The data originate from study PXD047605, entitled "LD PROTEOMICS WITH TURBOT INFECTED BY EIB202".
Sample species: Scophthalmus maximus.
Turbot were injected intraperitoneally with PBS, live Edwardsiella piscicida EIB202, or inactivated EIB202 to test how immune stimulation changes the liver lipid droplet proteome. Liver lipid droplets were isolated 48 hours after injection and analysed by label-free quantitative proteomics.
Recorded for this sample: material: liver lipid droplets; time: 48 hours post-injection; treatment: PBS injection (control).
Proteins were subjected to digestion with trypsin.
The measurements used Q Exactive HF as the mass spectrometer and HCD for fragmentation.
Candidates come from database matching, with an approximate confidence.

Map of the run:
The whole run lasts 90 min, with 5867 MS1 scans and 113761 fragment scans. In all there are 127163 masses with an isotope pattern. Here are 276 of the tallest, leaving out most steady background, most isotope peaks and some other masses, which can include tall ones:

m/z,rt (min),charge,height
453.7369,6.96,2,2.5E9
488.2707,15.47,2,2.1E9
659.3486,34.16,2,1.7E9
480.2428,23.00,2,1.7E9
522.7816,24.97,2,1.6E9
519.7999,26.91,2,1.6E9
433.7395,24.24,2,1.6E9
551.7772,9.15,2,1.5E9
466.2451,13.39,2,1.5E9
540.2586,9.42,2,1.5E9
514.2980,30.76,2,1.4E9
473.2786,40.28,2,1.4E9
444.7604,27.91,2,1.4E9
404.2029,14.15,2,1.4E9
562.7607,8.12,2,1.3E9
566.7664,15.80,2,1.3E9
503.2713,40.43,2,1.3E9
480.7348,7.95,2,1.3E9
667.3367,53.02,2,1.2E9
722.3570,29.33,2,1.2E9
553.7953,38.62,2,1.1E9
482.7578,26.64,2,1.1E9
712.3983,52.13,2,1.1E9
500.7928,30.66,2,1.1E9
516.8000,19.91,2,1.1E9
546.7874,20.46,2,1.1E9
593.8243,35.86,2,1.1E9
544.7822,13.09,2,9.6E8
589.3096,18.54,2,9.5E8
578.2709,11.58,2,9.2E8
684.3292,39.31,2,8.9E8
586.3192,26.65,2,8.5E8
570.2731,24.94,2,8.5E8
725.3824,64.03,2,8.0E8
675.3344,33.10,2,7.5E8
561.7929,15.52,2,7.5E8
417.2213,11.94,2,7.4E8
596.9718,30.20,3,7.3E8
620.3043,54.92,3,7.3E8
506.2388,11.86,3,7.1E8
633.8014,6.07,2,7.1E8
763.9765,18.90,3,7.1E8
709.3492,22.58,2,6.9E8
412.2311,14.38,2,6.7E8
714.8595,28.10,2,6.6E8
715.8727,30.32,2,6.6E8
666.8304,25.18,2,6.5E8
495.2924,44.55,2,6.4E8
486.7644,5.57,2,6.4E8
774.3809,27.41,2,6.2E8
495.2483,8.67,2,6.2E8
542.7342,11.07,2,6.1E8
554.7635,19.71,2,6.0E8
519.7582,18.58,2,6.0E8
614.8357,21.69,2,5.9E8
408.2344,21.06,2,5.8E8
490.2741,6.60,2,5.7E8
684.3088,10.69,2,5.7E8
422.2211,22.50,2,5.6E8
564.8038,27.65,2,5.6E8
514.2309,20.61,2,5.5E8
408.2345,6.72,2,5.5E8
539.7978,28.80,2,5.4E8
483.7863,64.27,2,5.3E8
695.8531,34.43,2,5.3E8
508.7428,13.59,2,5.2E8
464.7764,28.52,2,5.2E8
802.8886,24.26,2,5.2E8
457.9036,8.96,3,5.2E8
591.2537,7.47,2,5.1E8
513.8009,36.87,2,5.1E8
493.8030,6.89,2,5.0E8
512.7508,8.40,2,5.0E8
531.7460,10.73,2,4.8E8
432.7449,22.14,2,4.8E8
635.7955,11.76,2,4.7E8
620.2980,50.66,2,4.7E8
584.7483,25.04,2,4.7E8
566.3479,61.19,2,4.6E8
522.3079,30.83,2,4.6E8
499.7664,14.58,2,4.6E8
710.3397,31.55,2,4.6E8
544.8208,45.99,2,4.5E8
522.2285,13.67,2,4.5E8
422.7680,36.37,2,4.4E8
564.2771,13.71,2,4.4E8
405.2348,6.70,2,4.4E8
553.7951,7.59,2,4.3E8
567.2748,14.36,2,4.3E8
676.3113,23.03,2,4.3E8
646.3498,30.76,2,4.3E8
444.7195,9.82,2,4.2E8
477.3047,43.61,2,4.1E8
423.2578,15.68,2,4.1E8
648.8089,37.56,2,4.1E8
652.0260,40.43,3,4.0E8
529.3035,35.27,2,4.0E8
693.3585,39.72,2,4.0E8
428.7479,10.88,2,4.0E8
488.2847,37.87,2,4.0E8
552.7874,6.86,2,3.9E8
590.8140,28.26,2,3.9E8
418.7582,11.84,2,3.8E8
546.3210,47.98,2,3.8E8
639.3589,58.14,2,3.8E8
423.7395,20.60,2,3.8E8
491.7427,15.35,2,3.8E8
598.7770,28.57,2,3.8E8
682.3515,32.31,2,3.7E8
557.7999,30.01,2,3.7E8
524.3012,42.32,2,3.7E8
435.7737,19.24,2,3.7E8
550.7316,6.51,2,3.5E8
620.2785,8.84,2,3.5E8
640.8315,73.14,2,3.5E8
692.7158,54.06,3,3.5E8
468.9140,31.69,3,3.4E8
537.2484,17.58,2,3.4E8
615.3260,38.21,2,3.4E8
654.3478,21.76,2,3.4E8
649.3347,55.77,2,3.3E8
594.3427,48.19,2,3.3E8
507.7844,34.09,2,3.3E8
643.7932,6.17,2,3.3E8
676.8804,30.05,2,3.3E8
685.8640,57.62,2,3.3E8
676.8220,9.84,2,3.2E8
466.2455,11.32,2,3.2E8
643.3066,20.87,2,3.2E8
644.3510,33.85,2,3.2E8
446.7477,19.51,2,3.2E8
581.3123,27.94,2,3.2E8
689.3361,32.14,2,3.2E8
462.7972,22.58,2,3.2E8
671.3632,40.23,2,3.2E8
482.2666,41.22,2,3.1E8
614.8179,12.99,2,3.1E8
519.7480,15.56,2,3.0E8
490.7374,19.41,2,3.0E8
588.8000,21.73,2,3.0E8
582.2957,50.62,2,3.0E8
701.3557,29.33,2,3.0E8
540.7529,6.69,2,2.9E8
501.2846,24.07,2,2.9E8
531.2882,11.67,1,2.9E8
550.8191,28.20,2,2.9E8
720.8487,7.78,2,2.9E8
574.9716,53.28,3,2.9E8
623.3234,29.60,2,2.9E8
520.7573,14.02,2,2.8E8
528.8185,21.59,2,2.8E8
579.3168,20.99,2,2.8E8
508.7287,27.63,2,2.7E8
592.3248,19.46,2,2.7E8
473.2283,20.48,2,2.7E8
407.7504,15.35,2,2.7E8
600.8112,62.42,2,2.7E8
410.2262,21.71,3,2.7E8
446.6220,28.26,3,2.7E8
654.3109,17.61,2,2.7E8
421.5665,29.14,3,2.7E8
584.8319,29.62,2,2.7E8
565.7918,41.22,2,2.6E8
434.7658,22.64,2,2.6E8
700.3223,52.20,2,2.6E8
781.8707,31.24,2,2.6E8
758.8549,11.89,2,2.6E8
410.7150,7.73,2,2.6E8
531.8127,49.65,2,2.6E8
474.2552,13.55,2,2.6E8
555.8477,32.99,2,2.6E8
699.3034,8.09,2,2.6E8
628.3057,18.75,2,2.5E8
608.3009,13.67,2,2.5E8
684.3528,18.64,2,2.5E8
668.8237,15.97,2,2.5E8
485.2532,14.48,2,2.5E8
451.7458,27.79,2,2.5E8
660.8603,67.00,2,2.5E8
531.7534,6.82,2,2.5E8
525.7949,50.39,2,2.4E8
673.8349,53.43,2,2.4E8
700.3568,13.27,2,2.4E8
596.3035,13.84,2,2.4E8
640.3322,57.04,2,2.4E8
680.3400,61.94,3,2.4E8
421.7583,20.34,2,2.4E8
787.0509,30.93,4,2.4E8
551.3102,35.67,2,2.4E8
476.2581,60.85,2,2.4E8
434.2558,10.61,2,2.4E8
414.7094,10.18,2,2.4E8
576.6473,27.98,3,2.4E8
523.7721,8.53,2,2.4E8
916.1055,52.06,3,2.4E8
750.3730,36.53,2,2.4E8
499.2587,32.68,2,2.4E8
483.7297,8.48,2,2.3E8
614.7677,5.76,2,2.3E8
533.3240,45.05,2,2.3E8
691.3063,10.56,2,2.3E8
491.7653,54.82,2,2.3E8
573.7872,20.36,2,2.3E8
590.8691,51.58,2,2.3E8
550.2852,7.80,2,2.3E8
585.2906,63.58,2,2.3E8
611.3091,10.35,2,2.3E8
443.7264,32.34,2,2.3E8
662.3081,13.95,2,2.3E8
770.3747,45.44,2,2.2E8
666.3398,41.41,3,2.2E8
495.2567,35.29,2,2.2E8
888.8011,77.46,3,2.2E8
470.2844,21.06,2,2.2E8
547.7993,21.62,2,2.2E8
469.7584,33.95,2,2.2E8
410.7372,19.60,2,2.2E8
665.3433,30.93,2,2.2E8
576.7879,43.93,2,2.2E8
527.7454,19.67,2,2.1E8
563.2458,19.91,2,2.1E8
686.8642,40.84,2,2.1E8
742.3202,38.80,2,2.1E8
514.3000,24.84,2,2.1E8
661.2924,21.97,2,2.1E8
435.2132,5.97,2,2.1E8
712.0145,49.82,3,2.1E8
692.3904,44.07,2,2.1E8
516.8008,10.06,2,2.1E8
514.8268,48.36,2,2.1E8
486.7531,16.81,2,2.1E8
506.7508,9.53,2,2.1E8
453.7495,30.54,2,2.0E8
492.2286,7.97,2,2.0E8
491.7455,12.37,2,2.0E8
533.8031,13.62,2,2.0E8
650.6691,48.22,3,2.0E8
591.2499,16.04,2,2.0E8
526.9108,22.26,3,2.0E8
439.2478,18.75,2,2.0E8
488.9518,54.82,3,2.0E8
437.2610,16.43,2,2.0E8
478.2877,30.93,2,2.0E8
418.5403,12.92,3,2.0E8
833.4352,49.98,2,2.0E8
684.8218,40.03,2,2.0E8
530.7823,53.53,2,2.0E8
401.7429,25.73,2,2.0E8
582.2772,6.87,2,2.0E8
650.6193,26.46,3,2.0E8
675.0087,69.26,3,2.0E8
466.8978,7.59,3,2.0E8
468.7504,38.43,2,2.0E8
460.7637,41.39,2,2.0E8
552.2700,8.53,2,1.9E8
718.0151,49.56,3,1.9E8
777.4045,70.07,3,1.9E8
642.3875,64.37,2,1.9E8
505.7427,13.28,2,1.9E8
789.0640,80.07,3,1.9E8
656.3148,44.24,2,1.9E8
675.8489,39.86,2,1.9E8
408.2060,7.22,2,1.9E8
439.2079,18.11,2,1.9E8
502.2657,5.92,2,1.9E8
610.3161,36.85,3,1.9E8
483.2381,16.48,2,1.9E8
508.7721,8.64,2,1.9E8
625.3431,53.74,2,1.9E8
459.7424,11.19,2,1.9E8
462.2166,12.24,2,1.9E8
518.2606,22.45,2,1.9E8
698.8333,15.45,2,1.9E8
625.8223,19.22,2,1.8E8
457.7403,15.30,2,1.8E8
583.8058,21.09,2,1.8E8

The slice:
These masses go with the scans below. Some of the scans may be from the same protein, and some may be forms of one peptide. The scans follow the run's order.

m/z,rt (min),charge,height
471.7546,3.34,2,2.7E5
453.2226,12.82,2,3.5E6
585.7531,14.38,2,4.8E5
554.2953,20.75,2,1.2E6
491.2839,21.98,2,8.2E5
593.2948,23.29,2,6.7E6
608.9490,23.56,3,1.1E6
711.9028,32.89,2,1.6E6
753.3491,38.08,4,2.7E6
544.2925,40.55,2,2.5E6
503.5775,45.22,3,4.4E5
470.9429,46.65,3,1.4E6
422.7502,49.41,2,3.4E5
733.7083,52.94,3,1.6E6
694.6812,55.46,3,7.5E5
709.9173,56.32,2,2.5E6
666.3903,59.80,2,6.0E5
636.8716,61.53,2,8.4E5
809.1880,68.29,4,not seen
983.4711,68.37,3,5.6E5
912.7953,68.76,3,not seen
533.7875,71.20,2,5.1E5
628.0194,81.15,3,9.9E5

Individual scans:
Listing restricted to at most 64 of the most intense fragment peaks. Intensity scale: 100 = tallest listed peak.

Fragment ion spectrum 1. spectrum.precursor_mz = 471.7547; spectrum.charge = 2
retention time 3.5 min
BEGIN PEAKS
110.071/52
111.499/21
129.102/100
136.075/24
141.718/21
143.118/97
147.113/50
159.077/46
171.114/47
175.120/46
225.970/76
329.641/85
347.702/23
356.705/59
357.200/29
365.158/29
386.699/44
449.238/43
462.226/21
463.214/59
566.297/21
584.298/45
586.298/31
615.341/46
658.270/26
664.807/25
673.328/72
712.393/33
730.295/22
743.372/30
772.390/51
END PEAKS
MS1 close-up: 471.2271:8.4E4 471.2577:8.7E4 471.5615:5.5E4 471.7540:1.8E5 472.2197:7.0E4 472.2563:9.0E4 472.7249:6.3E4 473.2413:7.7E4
Ions assigned: y1-H2O 129.102, a2 143.118, y6 673.328, imm H 110.071, y7 772.390, y1 147.113, b2 171.114, y7++ 386.699, y4 449.238, y5 586.298
What it could be:
* GLVSHSQSK (95%)

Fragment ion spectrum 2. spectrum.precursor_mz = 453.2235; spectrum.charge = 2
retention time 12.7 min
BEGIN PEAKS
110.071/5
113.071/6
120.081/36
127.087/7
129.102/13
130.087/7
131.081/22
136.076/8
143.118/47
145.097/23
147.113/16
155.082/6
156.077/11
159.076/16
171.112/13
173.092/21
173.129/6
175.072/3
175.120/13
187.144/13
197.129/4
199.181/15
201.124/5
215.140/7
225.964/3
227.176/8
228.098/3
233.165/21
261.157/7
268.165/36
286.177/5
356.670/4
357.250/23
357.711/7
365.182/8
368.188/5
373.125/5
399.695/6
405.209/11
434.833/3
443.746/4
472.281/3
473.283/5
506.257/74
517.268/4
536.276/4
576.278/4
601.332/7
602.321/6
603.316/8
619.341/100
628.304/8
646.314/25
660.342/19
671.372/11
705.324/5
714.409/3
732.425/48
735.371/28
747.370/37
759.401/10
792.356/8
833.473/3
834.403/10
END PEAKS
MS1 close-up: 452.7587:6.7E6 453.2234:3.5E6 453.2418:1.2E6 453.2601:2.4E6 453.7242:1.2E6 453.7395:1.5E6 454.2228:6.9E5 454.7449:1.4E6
Ions assigned: y7 747.370, y3 357.250, a2 131.081, y6 660.342, b2 159.076, y1 147.113, y1-H2O 129.102, y8 834.403, y7-H2O++ 365.182, y5 603.316, y1-NH3 130.087, b3-H2O 228.098, y4 472.281
What it could be:
* ASSGMDPLK (99%)
Further peaks fit a co-eluting peptide: ATILTTER/2 at m/z 452.76, with b2 173.092, y1 175.120, b3 286.177, y3 405.209, y4 506.257, y5 619.341, y6 732.425, y7 833.473

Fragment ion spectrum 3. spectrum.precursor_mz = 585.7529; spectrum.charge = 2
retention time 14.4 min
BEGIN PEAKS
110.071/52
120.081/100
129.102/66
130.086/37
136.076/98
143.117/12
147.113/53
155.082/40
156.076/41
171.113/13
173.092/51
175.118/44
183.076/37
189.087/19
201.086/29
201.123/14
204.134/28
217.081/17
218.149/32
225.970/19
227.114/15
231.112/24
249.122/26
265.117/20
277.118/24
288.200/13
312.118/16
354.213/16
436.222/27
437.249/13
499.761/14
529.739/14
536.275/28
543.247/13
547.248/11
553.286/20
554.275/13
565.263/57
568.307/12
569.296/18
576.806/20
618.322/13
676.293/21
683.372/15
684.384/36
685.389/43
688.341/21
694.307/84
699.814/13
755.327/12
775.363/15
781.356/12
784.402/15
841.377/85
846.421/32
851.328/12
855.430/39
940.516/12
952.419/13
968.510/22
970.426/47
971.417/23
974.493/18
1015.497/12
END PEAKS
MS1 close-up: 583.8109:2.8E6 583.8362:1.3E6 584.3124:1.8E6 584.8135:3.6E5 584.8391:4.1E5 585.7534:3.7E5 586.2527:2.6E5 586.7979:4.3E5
Ions assigned: imm F 120.081, y7 841.377, y6 694.307, y1-H2O 129.102, y5 565.263, y1 147.113, a2 173.092, y8 970.426, y1-NH3 130.086, b2-H2O 183.076, y2 218.149, b2 201.086, y4 436.222, y6-H2O 676.293, b3-H2O 312.118, y2-NH3 201.123, y8-H2O 952.419, y5-H2O 547.248
What it could be:
* EAEFEESMAK (99%)

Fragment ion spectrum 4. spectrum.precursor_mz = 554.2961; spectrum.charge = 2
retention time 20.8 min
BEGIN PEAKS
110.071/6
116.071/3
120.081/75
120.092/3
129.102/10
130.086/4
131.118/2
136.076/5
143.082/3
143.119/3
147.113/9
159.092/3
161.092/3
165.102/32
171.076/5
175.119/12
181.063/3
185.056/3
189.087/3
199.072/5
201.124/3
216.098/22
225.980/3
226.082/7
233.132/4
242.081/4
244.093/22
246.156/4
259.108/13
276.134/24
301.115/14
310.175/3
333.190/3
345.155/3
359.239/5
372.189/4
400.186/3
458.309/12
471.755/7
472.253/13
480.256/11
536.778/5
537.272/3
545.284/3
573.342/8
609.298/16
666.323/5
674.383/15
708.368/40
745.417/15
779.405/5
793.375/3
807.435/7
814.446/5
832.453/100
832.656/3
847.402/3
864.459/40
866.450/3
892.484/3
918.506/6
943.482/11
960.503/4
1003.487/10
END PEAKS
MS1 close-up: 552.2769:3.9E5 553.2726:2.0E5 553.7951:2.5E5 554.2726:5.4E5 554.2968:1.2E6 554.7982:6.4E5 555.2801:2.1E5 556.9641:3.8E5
Ions assigned: y8 832.453, imm F 120.081, b2 276.134, int QS 216.098, y7 745.417, y6 674.383, b2-NH3 259.108, y1 175.119, y4 458.309, y9-NH3 943.482, y5 573.342, y9-H2O++ 471.755, y8-H2O 814.446, y3 359.239, y9 960.503, y2 246.156, parent-H2O++ 545.284, b3-H2O 345.155
What it could be:
* FQSATDVIAR (99%)
Further peaks fit a co-eluting peptide: NEGVVEFASR/2 at m/z 554.27, with b2 244.093, b3 301.115, y3 333.190, b4 400.186, y4 480.256, y5 609.298, y6 708.368, y7 807.435, y8 864.459

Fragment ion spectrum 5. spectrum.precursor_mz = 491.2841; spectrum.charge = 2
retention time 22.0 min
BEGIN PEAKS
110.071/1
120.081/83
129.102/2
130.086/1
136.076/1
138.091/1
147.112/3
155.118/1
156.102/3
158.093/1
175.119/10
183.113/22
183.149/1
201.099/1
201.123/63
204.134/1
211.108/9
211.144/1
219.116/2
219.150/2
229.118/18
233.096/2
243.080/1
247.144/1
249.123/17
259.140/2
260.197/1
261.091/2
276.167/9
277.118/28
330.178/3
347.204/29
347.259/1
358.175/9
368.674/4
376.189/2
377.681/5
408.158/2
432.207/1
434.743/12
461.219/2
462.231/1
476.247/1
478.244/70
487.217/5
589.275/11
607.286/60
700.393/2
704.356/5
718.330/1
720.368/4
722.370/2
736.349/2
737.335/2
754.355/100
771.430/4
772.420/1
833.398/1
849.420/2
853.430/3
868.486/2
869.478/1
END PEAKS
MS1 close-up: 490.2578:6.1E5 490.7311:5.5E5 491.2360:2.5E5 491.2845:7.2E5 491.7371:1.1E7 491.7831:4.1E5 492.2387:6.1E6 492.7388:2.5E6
Ions assigned: y8++ 434.743, b7-H2O 704.356, y7 771.430, y1 147.112, y1-H2O 129.102, y8 868.486, b7 722.370, y6 700.393, a2 183.149, y1-NH3 130.086, y2 260.197, b2 211.144
What it could be:
* LPADEPVLK (90%)
Further peaks fit a co-eluting peptide: EVFEMATR/2 at m/z 491.74, with y1 175.119, b2 229.118, y2 276.167, y3 347.204, b3 376.189, y4 478.244, y5 607.286, y6 754.355, y7 853.430

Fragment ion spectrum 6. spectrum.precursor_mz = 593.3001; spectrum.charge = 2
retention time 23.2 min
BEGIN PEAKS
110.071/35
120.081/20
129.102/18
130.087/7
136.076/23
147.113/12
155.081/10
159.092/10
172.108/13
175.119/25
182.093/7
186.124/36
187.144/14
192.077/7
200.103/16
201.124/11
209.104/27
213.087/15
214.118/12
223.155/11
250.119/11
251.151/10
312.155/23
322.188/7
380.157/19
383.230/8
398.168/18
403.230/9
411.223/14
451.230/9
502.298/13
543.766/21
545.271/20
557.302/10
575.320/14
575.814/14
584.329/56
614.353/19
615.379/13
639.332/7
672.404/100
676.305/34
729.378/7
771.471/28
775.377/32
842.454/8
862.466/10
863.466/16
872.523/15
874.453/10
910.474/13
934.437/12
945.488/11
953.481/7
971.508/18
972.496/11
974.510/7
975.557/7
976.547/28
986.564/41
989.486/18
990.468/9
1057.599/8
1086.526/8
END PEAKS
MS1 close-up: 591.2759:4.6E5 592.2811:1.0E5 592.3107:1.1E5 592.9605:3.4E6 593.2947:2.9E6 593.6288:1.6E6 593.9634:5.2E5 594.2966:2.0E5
Ions assigned: y6 676.305, y7 775.377, y1 175.119, b3 312.155, y10++ 543.766, y5 545.271, b4 411.223, y8 874.453, a4 383.230, y10 1086.526
What it could be:
* VPDVVMGSPER (99%)
Further peaks fit a co-eluting peptide: QANTVGLVVER/2 at m/z 593.33, with b2 200.103, y3 403.230, y4 502.298, y5 615.379, y6 672.404, y7 771.471, y8 872.523, y9 986.564, y10 1057.599

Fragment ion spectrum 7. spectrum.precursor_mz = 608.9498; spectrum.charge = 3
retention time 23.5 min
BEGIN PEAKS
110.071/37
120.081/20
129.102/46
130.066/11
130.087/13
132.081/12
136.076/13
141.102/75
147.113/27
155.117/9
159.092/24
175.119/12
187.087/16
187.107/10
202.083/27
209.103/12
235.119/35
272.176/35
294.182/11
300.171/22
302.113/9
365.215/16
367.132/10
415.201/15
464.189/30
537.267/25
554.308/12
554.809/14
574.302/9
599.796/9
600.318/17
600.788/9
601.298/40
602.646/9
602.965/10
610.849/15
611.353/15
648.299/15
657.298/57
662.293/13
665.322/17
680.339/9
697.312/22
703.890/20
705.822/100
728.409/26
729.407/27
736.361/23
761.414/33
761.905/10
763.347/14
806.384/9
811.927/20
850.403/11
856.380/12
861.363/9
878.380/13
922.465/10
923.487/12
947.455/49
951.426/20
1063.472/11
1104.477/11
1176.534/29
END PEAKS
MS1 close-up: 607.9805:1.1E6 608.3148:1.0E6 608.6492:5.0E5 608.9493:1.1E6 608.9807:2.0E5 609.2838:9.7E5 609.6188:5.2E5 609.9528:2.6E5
Ions assigned: y13++ 705.822, y12++ 657.298, y9 947.455, y1-H2O 129.102, imm H 110.071, a2 272.176, int PH 235.119, int DPHN 464.189, y11 1176.534, y1 147.113, y5 537.267, imm W 159.092, y7 736.361, b2 300.171, y13-NH3++ 697.312, imm F 120.081, y6 665.322, y3 365.215, y6-NH3 648.299, b3 415.201, b6 763.347, b7 878.380, y1-NH3 130.087, y15++ 856.380, y8 850.403, y2 294.182, int WD 302.113, b7-NH3 861.363
What it could be:
* LWDPHNDPNAQGDAFK (99%)

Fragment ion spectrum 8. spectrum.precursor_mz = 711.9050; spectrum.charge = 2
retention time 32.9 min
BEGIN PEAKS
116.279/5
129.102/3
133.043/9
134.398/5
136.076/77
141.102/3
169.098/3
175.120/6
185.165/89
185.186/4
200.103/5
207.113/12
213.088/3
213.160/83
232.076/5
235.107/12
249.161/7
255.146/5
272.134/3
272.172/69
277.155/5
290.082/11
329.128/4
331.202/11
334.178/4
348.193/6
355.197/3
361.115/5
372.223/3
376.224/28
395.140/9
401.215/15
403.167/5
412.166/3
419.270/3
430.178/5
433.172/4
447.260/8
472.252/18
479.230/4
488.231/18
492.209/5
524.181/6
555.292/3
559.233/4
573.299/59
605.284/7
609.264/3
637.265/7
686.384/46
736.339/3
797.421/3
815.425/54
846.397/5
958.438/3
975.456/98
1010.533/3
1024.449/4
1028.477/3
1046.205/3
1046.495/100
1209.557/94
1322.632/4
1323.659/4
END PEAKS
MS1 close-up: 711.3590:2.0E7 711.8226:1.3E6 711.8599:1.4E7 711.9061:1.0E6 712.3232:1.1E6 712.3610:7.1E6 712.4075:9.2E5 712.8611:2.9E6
Ions assigned: nothing assigned
What it could be: unidentified
Part of the spectrum fits: VLYAC[Carbamidomethyl]ELTAEPR/2 at m/z 711.36, with y1 175.120, b2 213.160, y2 272.172, b3 376.224, y3 401.215, b4 447.260, y4 472.252, y5 573.299, y6 686.384, y7 815.425, y8 975.456, y9 1046.495, y10 1209.557, y11 1322.632

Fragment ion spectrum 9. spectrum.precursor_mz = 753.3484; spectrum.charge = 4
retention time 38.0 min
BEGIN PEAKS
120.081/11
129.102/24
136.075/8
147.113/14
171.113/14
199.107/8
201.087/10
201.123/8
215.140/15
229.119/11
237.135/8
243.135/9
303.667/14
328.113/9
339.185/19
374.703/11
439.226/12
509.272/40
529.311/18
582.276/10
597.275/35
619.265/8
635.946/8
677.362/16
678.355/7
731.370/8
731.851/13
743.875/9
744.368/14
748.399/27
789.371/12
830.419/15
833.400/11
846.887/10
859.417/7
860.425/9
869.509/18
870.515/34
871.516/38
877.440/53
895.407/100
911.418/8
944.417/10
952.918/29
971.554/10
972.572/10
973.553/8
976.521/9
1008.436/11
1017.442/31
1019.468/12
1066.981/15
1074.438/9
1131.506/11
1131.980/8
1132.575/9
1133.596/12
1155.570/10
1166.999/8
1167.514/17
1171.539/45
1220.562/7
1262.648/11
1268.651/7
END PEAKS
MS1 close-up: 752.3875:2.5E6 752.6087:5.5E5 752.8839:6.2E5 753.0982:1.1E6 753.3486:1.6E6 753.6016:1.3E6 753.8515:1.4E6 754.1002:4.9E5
Ions assigned: y7 877.440, y6 748.399, y1-H2O 129.102, y1 147.113, y7++ 439.226, y6++ 374.703, imm F 120.081, y14++ 833.400, y10++ 582.276, y7-NH3 860.425, b21++ 1131.980, y6-NH3 731.370, y7-H2O 859.417
What it could be:
* GPFIENGTGVMNQMSHFQSAEEMN[Deamidated]LLK (40%)
* none of these (60%)

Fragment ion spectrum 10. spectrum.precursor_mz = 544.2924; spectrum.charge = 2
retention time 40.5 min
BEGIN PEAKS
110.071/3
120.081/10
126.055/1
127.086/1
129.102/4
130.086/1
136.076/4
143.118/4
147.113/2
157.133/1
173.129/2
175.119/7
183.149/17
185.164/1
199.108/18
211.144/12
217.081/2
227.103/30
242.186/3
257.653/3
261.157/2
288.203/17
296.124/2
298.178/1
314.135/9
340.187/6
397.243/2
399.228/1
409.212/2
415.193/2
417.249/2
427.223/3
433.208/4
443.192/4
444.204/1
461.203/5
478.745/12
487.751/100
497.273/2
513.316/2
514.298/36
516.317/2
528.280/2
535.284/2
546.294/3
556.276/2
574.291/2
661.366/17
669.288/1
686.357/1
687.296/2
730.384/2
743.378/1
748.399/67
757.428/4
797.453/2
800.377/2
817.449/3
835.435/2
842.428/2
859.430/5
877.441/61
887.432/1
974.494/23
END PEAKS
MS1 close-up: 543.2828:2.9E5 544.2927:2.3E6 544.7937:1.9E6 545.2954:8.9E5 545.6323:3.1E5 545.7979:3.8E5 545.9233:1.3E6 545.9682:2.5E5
Ions assigned: y8++ 487.751, y6 748.399, y7 877.441, y4 514.298, int PE 227.103, y8 974.494, int PE-CO 199.108, y2 288.203, a2 183.149, y5 661.366, y8-H2O++ 478.745, b2 211.144, imm F 120.081, int PES 314.135, y1 175.119, b3 340.187, y7-H2O 859.430, int PESF 461.203, y4++ 257.653, b4 427.223, a5 546.294, y4-NH3 497.273, int PES-H2O 296.124, b5-H2O 556.276, y3 417.249, y6-H2O 730.384, int PESFPE 687.296, int ES 217.081, b7 800.377, b5 574.291, parent-H2O++ 535.284, b4-H2O 409.212
What it could be:
* LPESFPELR (99%)

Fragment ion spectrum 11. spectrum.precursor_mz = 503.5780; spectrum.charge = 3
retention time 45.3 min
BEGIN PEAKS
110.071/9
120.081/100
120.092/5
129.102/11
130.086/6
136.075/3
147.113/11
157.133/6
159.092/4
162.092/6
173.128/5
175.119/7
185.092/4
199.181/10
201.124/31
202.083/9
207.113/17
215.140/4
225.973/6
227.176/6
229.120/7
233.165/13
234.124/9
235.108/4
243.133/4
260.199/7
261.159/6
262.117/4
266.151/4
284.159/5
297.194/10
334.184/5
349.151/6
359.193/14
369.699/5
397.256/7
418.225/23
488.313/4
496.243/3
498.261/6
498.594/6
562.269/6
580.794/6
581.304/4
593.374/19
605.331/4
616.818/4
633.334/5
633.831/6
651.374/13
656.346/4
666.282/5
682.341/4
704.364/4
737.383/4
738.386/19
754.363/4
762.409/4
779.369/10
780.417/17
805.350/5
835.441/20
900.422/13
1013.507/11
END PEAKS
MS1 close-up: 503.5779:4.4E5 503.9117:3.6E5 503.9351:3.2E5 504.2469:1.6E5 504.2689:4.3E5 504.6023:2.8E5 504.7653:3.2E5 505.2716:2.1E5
Ions assigned: imm F 120.081, a2 207.113, y3 359.193, y7 900.422, y1 147.113, y8 1013.507, y1-H2O 129.102, imm H 110.071, b3 349.151, y1-NH3 130.086, y9++ 580.794, b2 235.108
What it could be:
* FSNFLEQFHPDK (99%)

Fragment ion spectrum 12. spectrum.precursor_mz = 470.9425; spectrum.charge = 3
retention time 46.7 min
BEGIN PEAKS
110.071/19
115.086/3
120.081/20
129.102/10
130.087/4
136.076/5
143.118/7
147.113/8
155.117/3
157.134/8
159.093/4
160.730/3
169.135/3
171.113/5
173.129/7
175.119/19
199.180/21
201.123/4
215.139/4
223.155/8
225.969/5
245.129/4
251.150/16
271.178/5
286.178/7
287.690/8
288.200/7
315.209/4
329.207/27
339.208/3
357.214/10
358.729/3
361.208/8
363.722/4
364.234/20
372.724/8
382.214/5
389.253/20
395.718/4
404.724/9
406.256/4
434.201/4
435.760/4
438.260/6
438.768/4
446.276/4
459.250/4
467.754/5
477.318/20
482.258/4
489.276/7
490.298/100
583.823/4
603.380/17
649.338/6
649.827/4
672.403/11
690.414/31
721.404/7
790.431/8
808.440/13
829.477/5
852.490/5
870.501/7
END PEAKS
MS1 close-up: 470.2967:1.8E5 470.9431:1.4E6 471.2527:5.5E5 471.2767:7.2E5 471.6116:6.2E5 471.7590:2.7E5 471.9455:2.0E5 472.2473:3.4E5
Ions assigned: y4 490.298, y6 690.414, a2 199.180, b3 364.234, b4 477.318, y3 389.253, imm H 110.071, y1 175.119, y5 603.380, int IH 251.150, b7 808.440, y6-H2O 672.403, b7++ 404.724, int IH-CO 223.155, b5++ 287.690, b6++ 361.208, b7-H2O 790.431, y2 288.200, b6 721.404, y8-CH4SO 870.501, int SL-CO 173.129, y2-NH3 271.178, y8++ 467.754, int SL 201.123, int LT 215.139, y10-H2O++ 583.823, b7-H2O++ 395.718
What it could be:
* LIHLPM[Oxidation]SLTTLR (99%)

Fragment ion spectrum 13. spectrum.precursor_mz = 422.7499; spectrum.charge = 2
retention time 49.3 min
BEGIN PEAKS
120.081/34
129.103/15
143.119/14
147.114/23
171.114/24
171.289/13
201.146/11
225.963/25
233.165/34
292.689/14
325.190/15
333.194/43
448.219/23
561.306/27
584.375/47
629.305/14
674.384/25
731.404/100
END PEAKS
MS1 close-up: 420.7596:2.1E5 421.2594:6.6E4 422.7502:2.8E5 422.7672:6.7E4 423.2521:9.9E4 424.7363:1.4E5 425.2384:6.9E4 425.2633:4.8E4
Ions assigned: y6 731.404, y2 333.194, y4 561.306, y5 674.384, b2 171.114, y3 448.219, y1 147.114, y1-H2O 129.103, a2 143.119
What it could be:
* LGLIDWK (99%)

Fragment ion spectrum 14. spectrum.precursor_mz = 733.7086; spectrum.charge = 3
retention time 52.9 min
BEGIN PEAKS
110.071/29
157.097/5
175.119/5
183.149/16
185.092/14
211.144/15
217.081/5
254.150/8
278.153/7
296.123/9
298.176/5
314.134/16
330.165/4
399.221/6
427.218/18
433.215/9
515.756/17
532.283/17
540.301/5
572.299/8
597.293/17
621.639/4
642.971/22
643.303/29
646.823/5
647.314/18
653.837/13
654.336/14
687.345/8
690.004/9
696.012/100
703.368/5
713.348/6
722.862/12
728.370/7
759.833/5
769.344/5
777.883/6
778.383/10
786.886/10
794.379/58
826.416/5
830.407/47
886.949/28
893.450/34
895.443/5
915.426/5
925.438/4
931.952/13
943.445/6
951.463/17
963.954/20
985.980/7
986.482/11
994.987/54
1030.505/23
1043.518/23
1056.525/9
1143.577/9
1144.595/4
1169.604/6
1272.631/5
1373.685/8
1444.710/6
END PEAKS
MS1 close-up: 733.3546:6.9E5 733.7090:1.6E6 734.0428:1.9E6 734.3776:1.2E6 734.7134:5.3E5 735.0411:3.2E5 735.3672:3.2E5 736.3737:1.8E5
Ions assigned: y19+++ 696.012, y7 794.379, y18++ 994.987, y15++ 830.407, y8 893.450, imm H 110.071, y16++ 886.949, y9 1030.505, y19++ 1043.518, y6 647.314, b4 427.218, y17++ 951.463, y5 532.283, y9++ 515.756, int PSE 314.134, a2 183.149, b2 211.144, b12++ isotope 654.336, int PS 185.092, b12++ 653.837, y13++ 722.862, y18-NH3++ 986.482, y14++ 786.886, y14-NH3++ 778.383, int PSE-H2O 296.123, y4 433.215, b10 1056.525, y12 1373.685, y12++ 687.345, y10++ 572.299, y18-H2O++ 985.980, b11 1169.604, y13 1444.710, a4 399.221, y14-H2O++ 777.883, b13++ 703.368, int SE 217.081, int PS-CO 157.097, y11 1272.631, y1 175.119, b5 540.301, b3 298.176, int SEL 330.165
What it could be:
* IPSELSQATELHVFDVSGNR (99%)

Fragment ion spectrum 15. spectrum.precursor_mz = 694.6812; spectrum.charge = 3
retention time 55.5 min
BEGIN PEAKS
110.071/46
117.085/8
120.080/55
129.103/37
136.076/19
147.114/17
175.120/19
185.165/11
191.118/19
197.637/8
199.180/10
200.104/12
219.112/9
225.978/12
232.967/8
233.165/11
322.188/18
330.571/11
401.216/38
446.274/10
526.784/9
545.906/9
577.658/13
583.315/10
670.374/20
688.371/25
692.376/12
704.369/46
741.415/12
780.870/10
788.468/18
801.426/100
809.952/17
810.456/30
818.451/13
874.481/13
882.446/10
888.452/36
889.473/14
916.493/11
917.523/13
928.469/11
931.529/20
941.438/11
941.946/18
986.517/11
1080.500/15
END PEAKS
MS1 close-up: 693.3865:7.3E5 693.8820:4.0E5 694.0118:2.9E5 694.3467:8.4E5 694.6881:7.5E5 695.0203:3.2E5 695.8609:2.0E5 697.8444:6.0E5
Ions assigned: y7 801.426, imm F 120.080, y6 704.369, y7++ 401.216, y8 888.452, y1 175.120, y2 322.188, b9 1080.500, b7 818.451, y3++ 219.112
What it could be:
* FKNDLTVDM[Oxidation]ISPPLGDFR isolated at M+1 (85%)
* FKN[Deamidated]DLTVDM[Oxidation]ISPPLGDFR (5%)
The extra dalton could be deamidation or an isotope peak.

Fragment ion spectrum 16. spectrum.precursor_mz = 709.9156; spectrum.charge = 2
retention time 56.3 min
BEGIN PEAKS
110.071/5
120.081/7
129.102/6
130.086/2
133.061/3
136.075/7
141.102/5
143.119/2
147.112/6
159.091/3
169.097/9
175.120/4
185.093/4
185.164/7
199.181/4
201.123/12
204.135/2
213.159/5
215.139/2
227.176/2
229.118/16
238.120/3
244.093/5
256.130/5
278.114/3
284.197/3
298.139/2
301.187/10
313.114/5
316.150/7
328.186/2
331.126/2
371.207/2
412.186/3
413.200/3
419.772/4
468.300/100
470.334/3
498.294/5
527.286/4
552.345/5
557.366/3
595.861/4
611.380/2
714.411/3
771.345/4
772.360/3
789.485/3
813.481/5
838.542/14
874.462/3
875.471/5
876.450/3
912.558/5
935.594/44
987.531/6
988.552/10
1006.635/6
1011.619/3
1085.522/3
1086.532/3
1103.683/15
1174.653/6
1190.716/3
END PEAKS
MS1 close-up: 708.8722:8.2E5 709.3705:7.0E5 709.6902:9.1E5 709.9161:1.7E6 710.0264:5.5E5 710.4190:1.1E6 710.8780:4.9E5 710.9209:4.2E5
Ions assigned: y9++ 468.300, y9 935.594, b2 229.118, y11 1103.683, y8 838.542, a2 201.123, int PA 169.097, b3 316.150, y1-H2O 129.102, y1 147.112, y10 1006.635, y11++ 552.345, int SPA 256.130, int PA-CO 141.102, y8++ 419.772, int SP 185.093, y12++ 595.861, int II-CO 199.181, y4 470.334, b4 413.200, y5 557.366, int SPA-H2O 238.120, y12 1190.716, int II 227.176, y1-NH3 130.086, b3-H2O 298.139
What it could be:
* DLSPAPPAISPIIK (99%)

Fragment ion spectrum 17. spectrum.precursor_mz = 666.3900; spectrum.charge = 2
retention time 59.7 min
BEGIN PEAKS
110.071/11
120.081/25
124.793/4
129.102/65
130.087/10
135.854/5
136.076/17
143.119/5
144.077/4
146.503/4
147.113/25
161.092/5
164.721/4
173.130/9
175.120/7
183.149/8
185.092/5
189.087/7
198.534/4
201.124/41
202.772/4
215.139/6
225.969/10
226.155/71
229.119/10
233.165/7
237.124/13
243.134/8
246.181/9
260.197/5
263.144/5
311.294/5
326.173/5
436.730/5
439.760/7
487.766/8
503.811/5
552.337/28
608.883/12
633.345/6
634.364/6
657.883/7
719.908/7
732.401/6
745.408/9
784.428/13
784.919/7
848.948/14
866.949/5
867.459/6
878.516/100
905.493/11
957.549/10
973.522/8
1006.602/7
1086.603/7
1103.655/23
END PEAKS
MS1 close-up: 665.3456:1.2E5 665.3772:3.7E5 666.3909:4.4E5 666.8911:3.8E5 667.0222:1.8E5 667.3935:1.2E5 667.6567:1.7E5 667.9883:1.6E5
Ions assigned: y7 878.516, int PK 226.155, y1-H2O 129.102, a2 201.124, y9++ 552.337, imm F 120.081, y1 147.113, y9 1103.655, y10++ 608.883, b2 229.119, y1-NH3 130.087, y2 246.181, int PKPFFQ 745.408, b8 973.522, y8 1006.602, b9 1086.603, parent-NH3++ 657.883, y7++ 439.760, int PFFQL 633.345, y8++ 503.811, b3 326.173
What it could be:
* DLPKPFFQLVK (99%)

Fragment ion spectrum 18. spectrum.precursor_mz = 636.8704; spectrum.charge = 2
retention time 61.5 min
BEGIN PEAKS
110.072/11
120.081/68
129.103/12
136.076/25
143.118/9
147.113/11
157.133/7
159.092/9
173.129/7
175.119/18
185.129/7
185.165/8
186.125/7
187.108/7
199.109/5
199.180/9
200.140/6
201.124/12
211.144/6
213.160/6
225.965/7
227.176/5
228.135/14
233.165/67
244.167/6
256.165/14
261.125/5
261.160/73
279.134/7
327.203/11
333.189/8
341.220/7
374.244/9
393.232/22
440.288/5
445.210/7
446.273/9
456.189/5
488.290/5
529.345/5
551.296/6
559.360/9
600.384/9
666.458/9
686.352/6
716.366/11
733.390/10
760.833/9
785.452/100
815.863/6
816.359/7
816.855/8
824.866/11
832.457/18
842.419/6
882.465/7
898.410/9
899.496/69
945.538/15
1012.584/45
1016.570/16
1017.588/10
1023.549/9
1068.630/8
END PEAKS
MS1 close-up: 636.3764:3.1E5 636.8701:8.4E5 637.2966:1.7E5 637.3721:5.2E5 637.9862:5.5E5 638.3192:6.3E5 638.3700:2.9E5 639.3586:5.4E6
Ions assigned: y7 785.452, b2 261.160, y8 899.496, imm F 120.081, a2 233.165, y9 1012.584, y7++ 393.232, y1 175.119, int IN 228.135, y5 559.360, y4 446.273, int LI-CO 199.180, b3 374.244, y3 333.189, y8-NH3 882.465, int LIN 341.220, int IA-CO 157.133, int IA 185.129, int IN-CO 200.140, b4 488.290, int LI 227.176
What it could be:
* FLINPELIASR (99%)

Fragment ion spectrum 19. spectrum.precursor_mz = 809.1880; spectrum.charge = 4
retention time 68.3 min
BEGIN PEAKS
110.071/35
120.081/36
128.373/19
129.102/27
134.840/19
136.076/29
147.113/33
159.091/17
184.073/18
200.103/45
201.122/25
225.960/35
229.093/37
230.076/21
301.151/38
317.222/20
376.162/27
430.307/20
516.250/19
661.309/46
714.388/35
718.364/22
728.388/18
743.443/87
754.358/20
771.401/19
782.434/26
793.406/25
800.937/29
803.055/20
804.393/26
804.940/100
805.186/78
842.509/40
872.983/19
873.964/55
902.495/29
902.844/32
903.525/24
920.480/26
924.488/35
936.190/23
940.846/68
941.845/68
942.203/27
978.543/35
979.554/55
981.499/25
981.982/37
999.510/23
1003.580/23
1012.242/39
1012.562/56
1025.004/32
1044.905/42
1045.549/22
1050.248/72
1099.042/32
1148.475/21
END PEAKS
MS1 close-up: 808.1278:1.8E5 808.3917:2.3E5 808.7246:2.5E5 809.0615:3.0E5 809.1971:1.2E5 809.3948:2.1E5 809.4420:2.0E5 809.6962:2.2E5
Ions assigned: nothing assigned
What it could be: unassigned

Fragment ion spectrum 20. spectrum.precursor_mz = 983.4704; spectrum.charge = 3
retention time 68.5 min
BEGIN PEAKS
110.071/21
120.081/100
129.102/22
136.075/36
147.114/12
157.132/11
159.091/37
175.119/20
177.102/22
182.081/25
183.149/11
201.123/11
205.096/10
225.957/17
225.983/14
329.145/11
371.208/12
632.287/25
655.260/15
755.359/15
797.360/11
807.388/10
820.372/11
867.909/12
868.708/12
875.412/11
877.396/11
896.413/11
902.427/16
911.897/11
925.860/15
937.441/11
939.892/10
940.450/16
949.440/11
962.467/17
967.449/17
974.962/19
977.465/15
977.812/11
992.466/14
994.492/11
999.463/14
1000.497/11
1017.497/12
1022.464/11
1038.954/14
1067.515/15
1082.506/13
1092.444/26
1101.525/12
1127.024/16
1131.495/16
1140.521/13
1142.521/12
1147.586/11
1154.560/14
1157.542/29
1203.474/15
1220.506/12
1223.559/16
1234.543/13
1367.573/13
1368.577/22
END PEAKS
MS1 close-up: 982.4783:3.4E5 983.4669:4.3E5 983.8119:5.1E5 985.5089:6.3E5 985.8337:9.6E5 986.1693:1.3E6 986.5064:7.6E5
Ions assigned: imm F 120.081, imm W 159.091, b10 1157.542, y10 1092.444, y6 632.287, y1-H2O 129.102, parent-H2O+++ 977.465, y11-NH3 1203.474, y12 1367.573, b10-NH3 1140.521, y1 147.114, y11 1220.506, b3 371.208, y16++ 896.413, a2 157.132
What it could be:
* ALWLSENQSQPLLTFQTDEDPDSGEK (80%)
* none of these (20%)

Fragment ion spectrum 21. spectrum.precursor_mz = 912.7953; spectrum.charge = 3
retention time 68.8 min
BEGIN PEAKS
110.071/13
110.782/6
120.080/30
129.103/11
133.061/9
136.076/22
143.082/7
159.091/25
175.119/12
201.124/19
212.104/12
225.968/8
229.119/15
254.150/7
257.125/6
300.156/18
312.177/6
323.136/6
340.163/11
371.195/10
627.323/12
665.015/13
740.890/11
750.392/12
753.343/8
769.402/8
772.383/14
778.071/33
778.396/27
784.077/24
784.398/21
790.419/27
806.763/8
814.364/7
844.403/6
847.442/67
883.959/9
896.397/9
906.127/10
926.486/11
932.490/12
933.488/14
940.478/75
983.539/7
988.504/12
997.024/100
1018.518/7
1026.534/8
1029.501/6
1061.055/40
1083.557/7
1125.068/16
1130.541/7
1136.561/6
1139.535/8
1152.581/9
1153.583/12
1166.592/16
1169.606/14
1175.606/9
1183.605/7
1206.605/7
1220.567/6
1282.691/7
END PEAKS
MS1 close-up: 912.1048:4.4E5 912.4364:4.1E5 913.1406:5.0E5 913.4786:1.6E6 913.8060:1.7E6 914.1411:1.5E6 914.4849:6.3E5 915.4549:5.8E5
Ions assigned: imm W 159.091, a2 201.124, b3 300.156, b2 229.119, y17++ 933.488, y10 1169.606, imm H 110.071, y1 175.119, y10-NH3 isotope 1153.583, b4 371.195, y16++ 883.959, y10-NH3 1152.581, y18++ 1026.534, y11 1282.691, y19++ 1083.557, y2 312.177
What it could be:
* DLAAAQNWVGAQEVLSSQDDLLVHR isolated at M+1 (60%)
* DLAAAQ[Deamidated]NWVGAQEVLSSQDDLLVHR (20%)
* DLAAAQN[Deamidated]WVGAQEVLSSQDDLLVHR (5%)
The extra dalton could be deamidation or an isotope peak.

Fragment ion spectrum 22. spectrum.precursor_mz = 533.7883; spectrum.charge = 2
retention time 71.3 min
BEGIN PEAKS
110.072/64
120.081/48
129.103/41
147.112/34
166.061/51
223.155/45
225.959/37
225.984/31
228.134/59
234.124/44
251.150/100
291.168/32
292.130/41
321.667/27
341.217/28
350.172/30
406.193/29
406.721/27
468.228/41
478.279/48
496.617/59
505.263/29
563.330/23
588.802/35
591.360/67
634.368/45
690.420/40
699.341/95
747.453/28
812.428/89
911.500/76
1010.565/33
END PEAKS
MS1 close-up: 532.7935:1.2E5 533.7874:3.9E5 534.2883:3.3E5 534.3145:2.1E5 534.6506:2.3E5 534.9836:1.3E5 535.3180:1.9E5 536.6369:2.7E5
Ions assigned: nothing assigned
What it could be: unidentified

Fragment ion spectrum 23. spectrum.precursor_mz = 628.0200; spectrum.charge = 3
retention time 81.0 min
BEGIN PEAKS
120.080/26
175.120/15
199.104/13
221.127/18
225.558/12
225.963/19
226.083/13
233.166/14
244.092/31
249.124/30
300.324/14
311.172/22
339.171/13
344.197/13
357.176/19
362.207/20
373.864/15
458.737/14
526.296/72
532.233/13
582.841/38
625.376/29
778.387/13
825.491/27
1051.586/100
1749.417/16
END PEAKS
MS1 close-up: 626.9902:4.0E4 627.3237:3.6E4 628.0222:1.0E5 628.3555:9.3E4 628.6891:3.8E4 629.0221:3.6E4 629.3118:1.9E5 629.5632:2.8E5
Ions assigned: y9 1051.586, y9++ 526.296, y10++ 582.841, b2 244.092, int TF 249.124, y5 625.376, y7 825.491, imm F 120.080, int LTF 362.207, b3 357.176, int TF-CO 221.127, y1 175.120, b2-H2O 226.083, int LTF-H2O 344.197
What it could be:
* ENLLTFLPESLSLLHR (90%)

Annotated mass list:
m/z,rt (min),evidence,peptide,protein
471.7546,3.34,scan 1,GLVSHSQSK,cdc42ep1a
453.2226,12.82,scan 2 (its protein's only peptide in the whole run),ASSGMDPLK,mpdu1b (rests on one peptide)
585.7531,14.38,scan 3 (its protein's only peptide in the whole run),EAEFEESMAK,WDR3 (rests on one peptide)
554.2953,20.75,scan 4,FQSATDVIAR,cdc42ep1a
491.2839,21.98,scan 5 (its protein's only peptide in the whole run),LPADEPVLK,Putative gem-associated protein 5 (A0A2U9B706) (rests on one peptide)
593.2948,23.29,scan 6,VPDVVMGSPER,cdc42ep1a
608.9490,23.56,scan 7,LWDPHNDPNAQGDAFK,U1 small nuclear ribonucleoprotein 70 kDa (A0A2U9CNN5)
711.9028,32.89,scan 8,not assigned,-
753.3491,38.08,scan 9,GPFIENGTGVMNQMSHFQSAEEMN[Deamidated]LLK (only a guess),"PDZ domain-containing protein (A0A6A4S783), if the peptide is right"
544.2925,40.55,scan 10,LPESFPELR,PDZ domain-containing protein (A0A6A4S783)
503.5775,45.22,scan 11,FSNFLEQFHPDK,poly(ADP-ribose) glycohydrolase (A0A6A4RU91)
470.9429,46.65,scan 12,LIHLPM[Oxidation]SLTTLR,PDZ domain-containing protein (A0A6A4S783)
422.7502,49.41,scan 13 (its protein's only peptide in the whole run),LGLIDWK,PPL (rests on one peptide)
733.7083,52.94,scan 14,IPSELSQATELHVFDVSGNR,PDZ domain-containing protein (A0A6A4S783)
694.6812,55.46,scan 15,FKNDLTVDM[Oxidation]ISPPLGDFR isolated at M+1,cdc42ep1a
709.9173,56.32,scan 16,DLSPAPPAISPIIK,cdc42ep1a
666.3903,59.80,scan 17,DLPKPFFQLVK,PDZ domain-containing protein (A0A6A4S783)
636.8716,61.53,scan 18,FLINPELIASR,poly(ADP-ribose) glycohydrolase (A0A6A4RU91)
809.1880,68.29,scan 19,not assigned,-
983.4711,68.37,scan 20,ALWLSENQSQPLLTFQTDEDPDSGEK (uncertain),"PDZ domain-containing protein (A0A6A4S783), if the peptide is right"
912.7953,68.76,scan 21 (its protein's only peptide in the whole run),DLAAAQNWVGAQEVLSSQDDLLVHR isolated at M+1 (uncertain),Putative gem-associated protein 5 (A0A2U9B706) (rests on one peptide)
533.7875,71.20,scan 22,not assigned,-
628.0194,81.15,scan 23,ENLLTFLPESLSLLHR,PDZ domain-containing protein (A0A6A4S783)

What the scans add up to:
- Scans 1, 4, 6, 15 and 16: 5 peptides of CDC42 effector protein (Rho GTPase binding) 1a (cdc42ep1a, A0A2U9CRW6). These scans cover residues 12-20, 23-40, 107-120, 320-330 and 342-351 of its 394 residues.
- Scans 5 and 21: 2 peptides of Putative gem-associated protein 5 (SMAX5B_010681, A0A2U9B706). These scans cover residues 989-997 and 1068-1092 of its 1465 residues.
- Scans 10, 12, 14, 17 and 23: 5 peptides of PDZ domain-containing protein (F2P81_020151, A0A6A4S783). These scans cover residues 50-60, 120-128, 160-175 and 350-381 of its 2039 residues. Scans 9 and 20 may belong here too.
- Scans 11 and 18: 2 peptides of poly(ADP-ribose) glycohydrolase (F2P81_022434, A0A6A4RU91). These scans cover residues 613-623 and 683-694 of its 837 residues.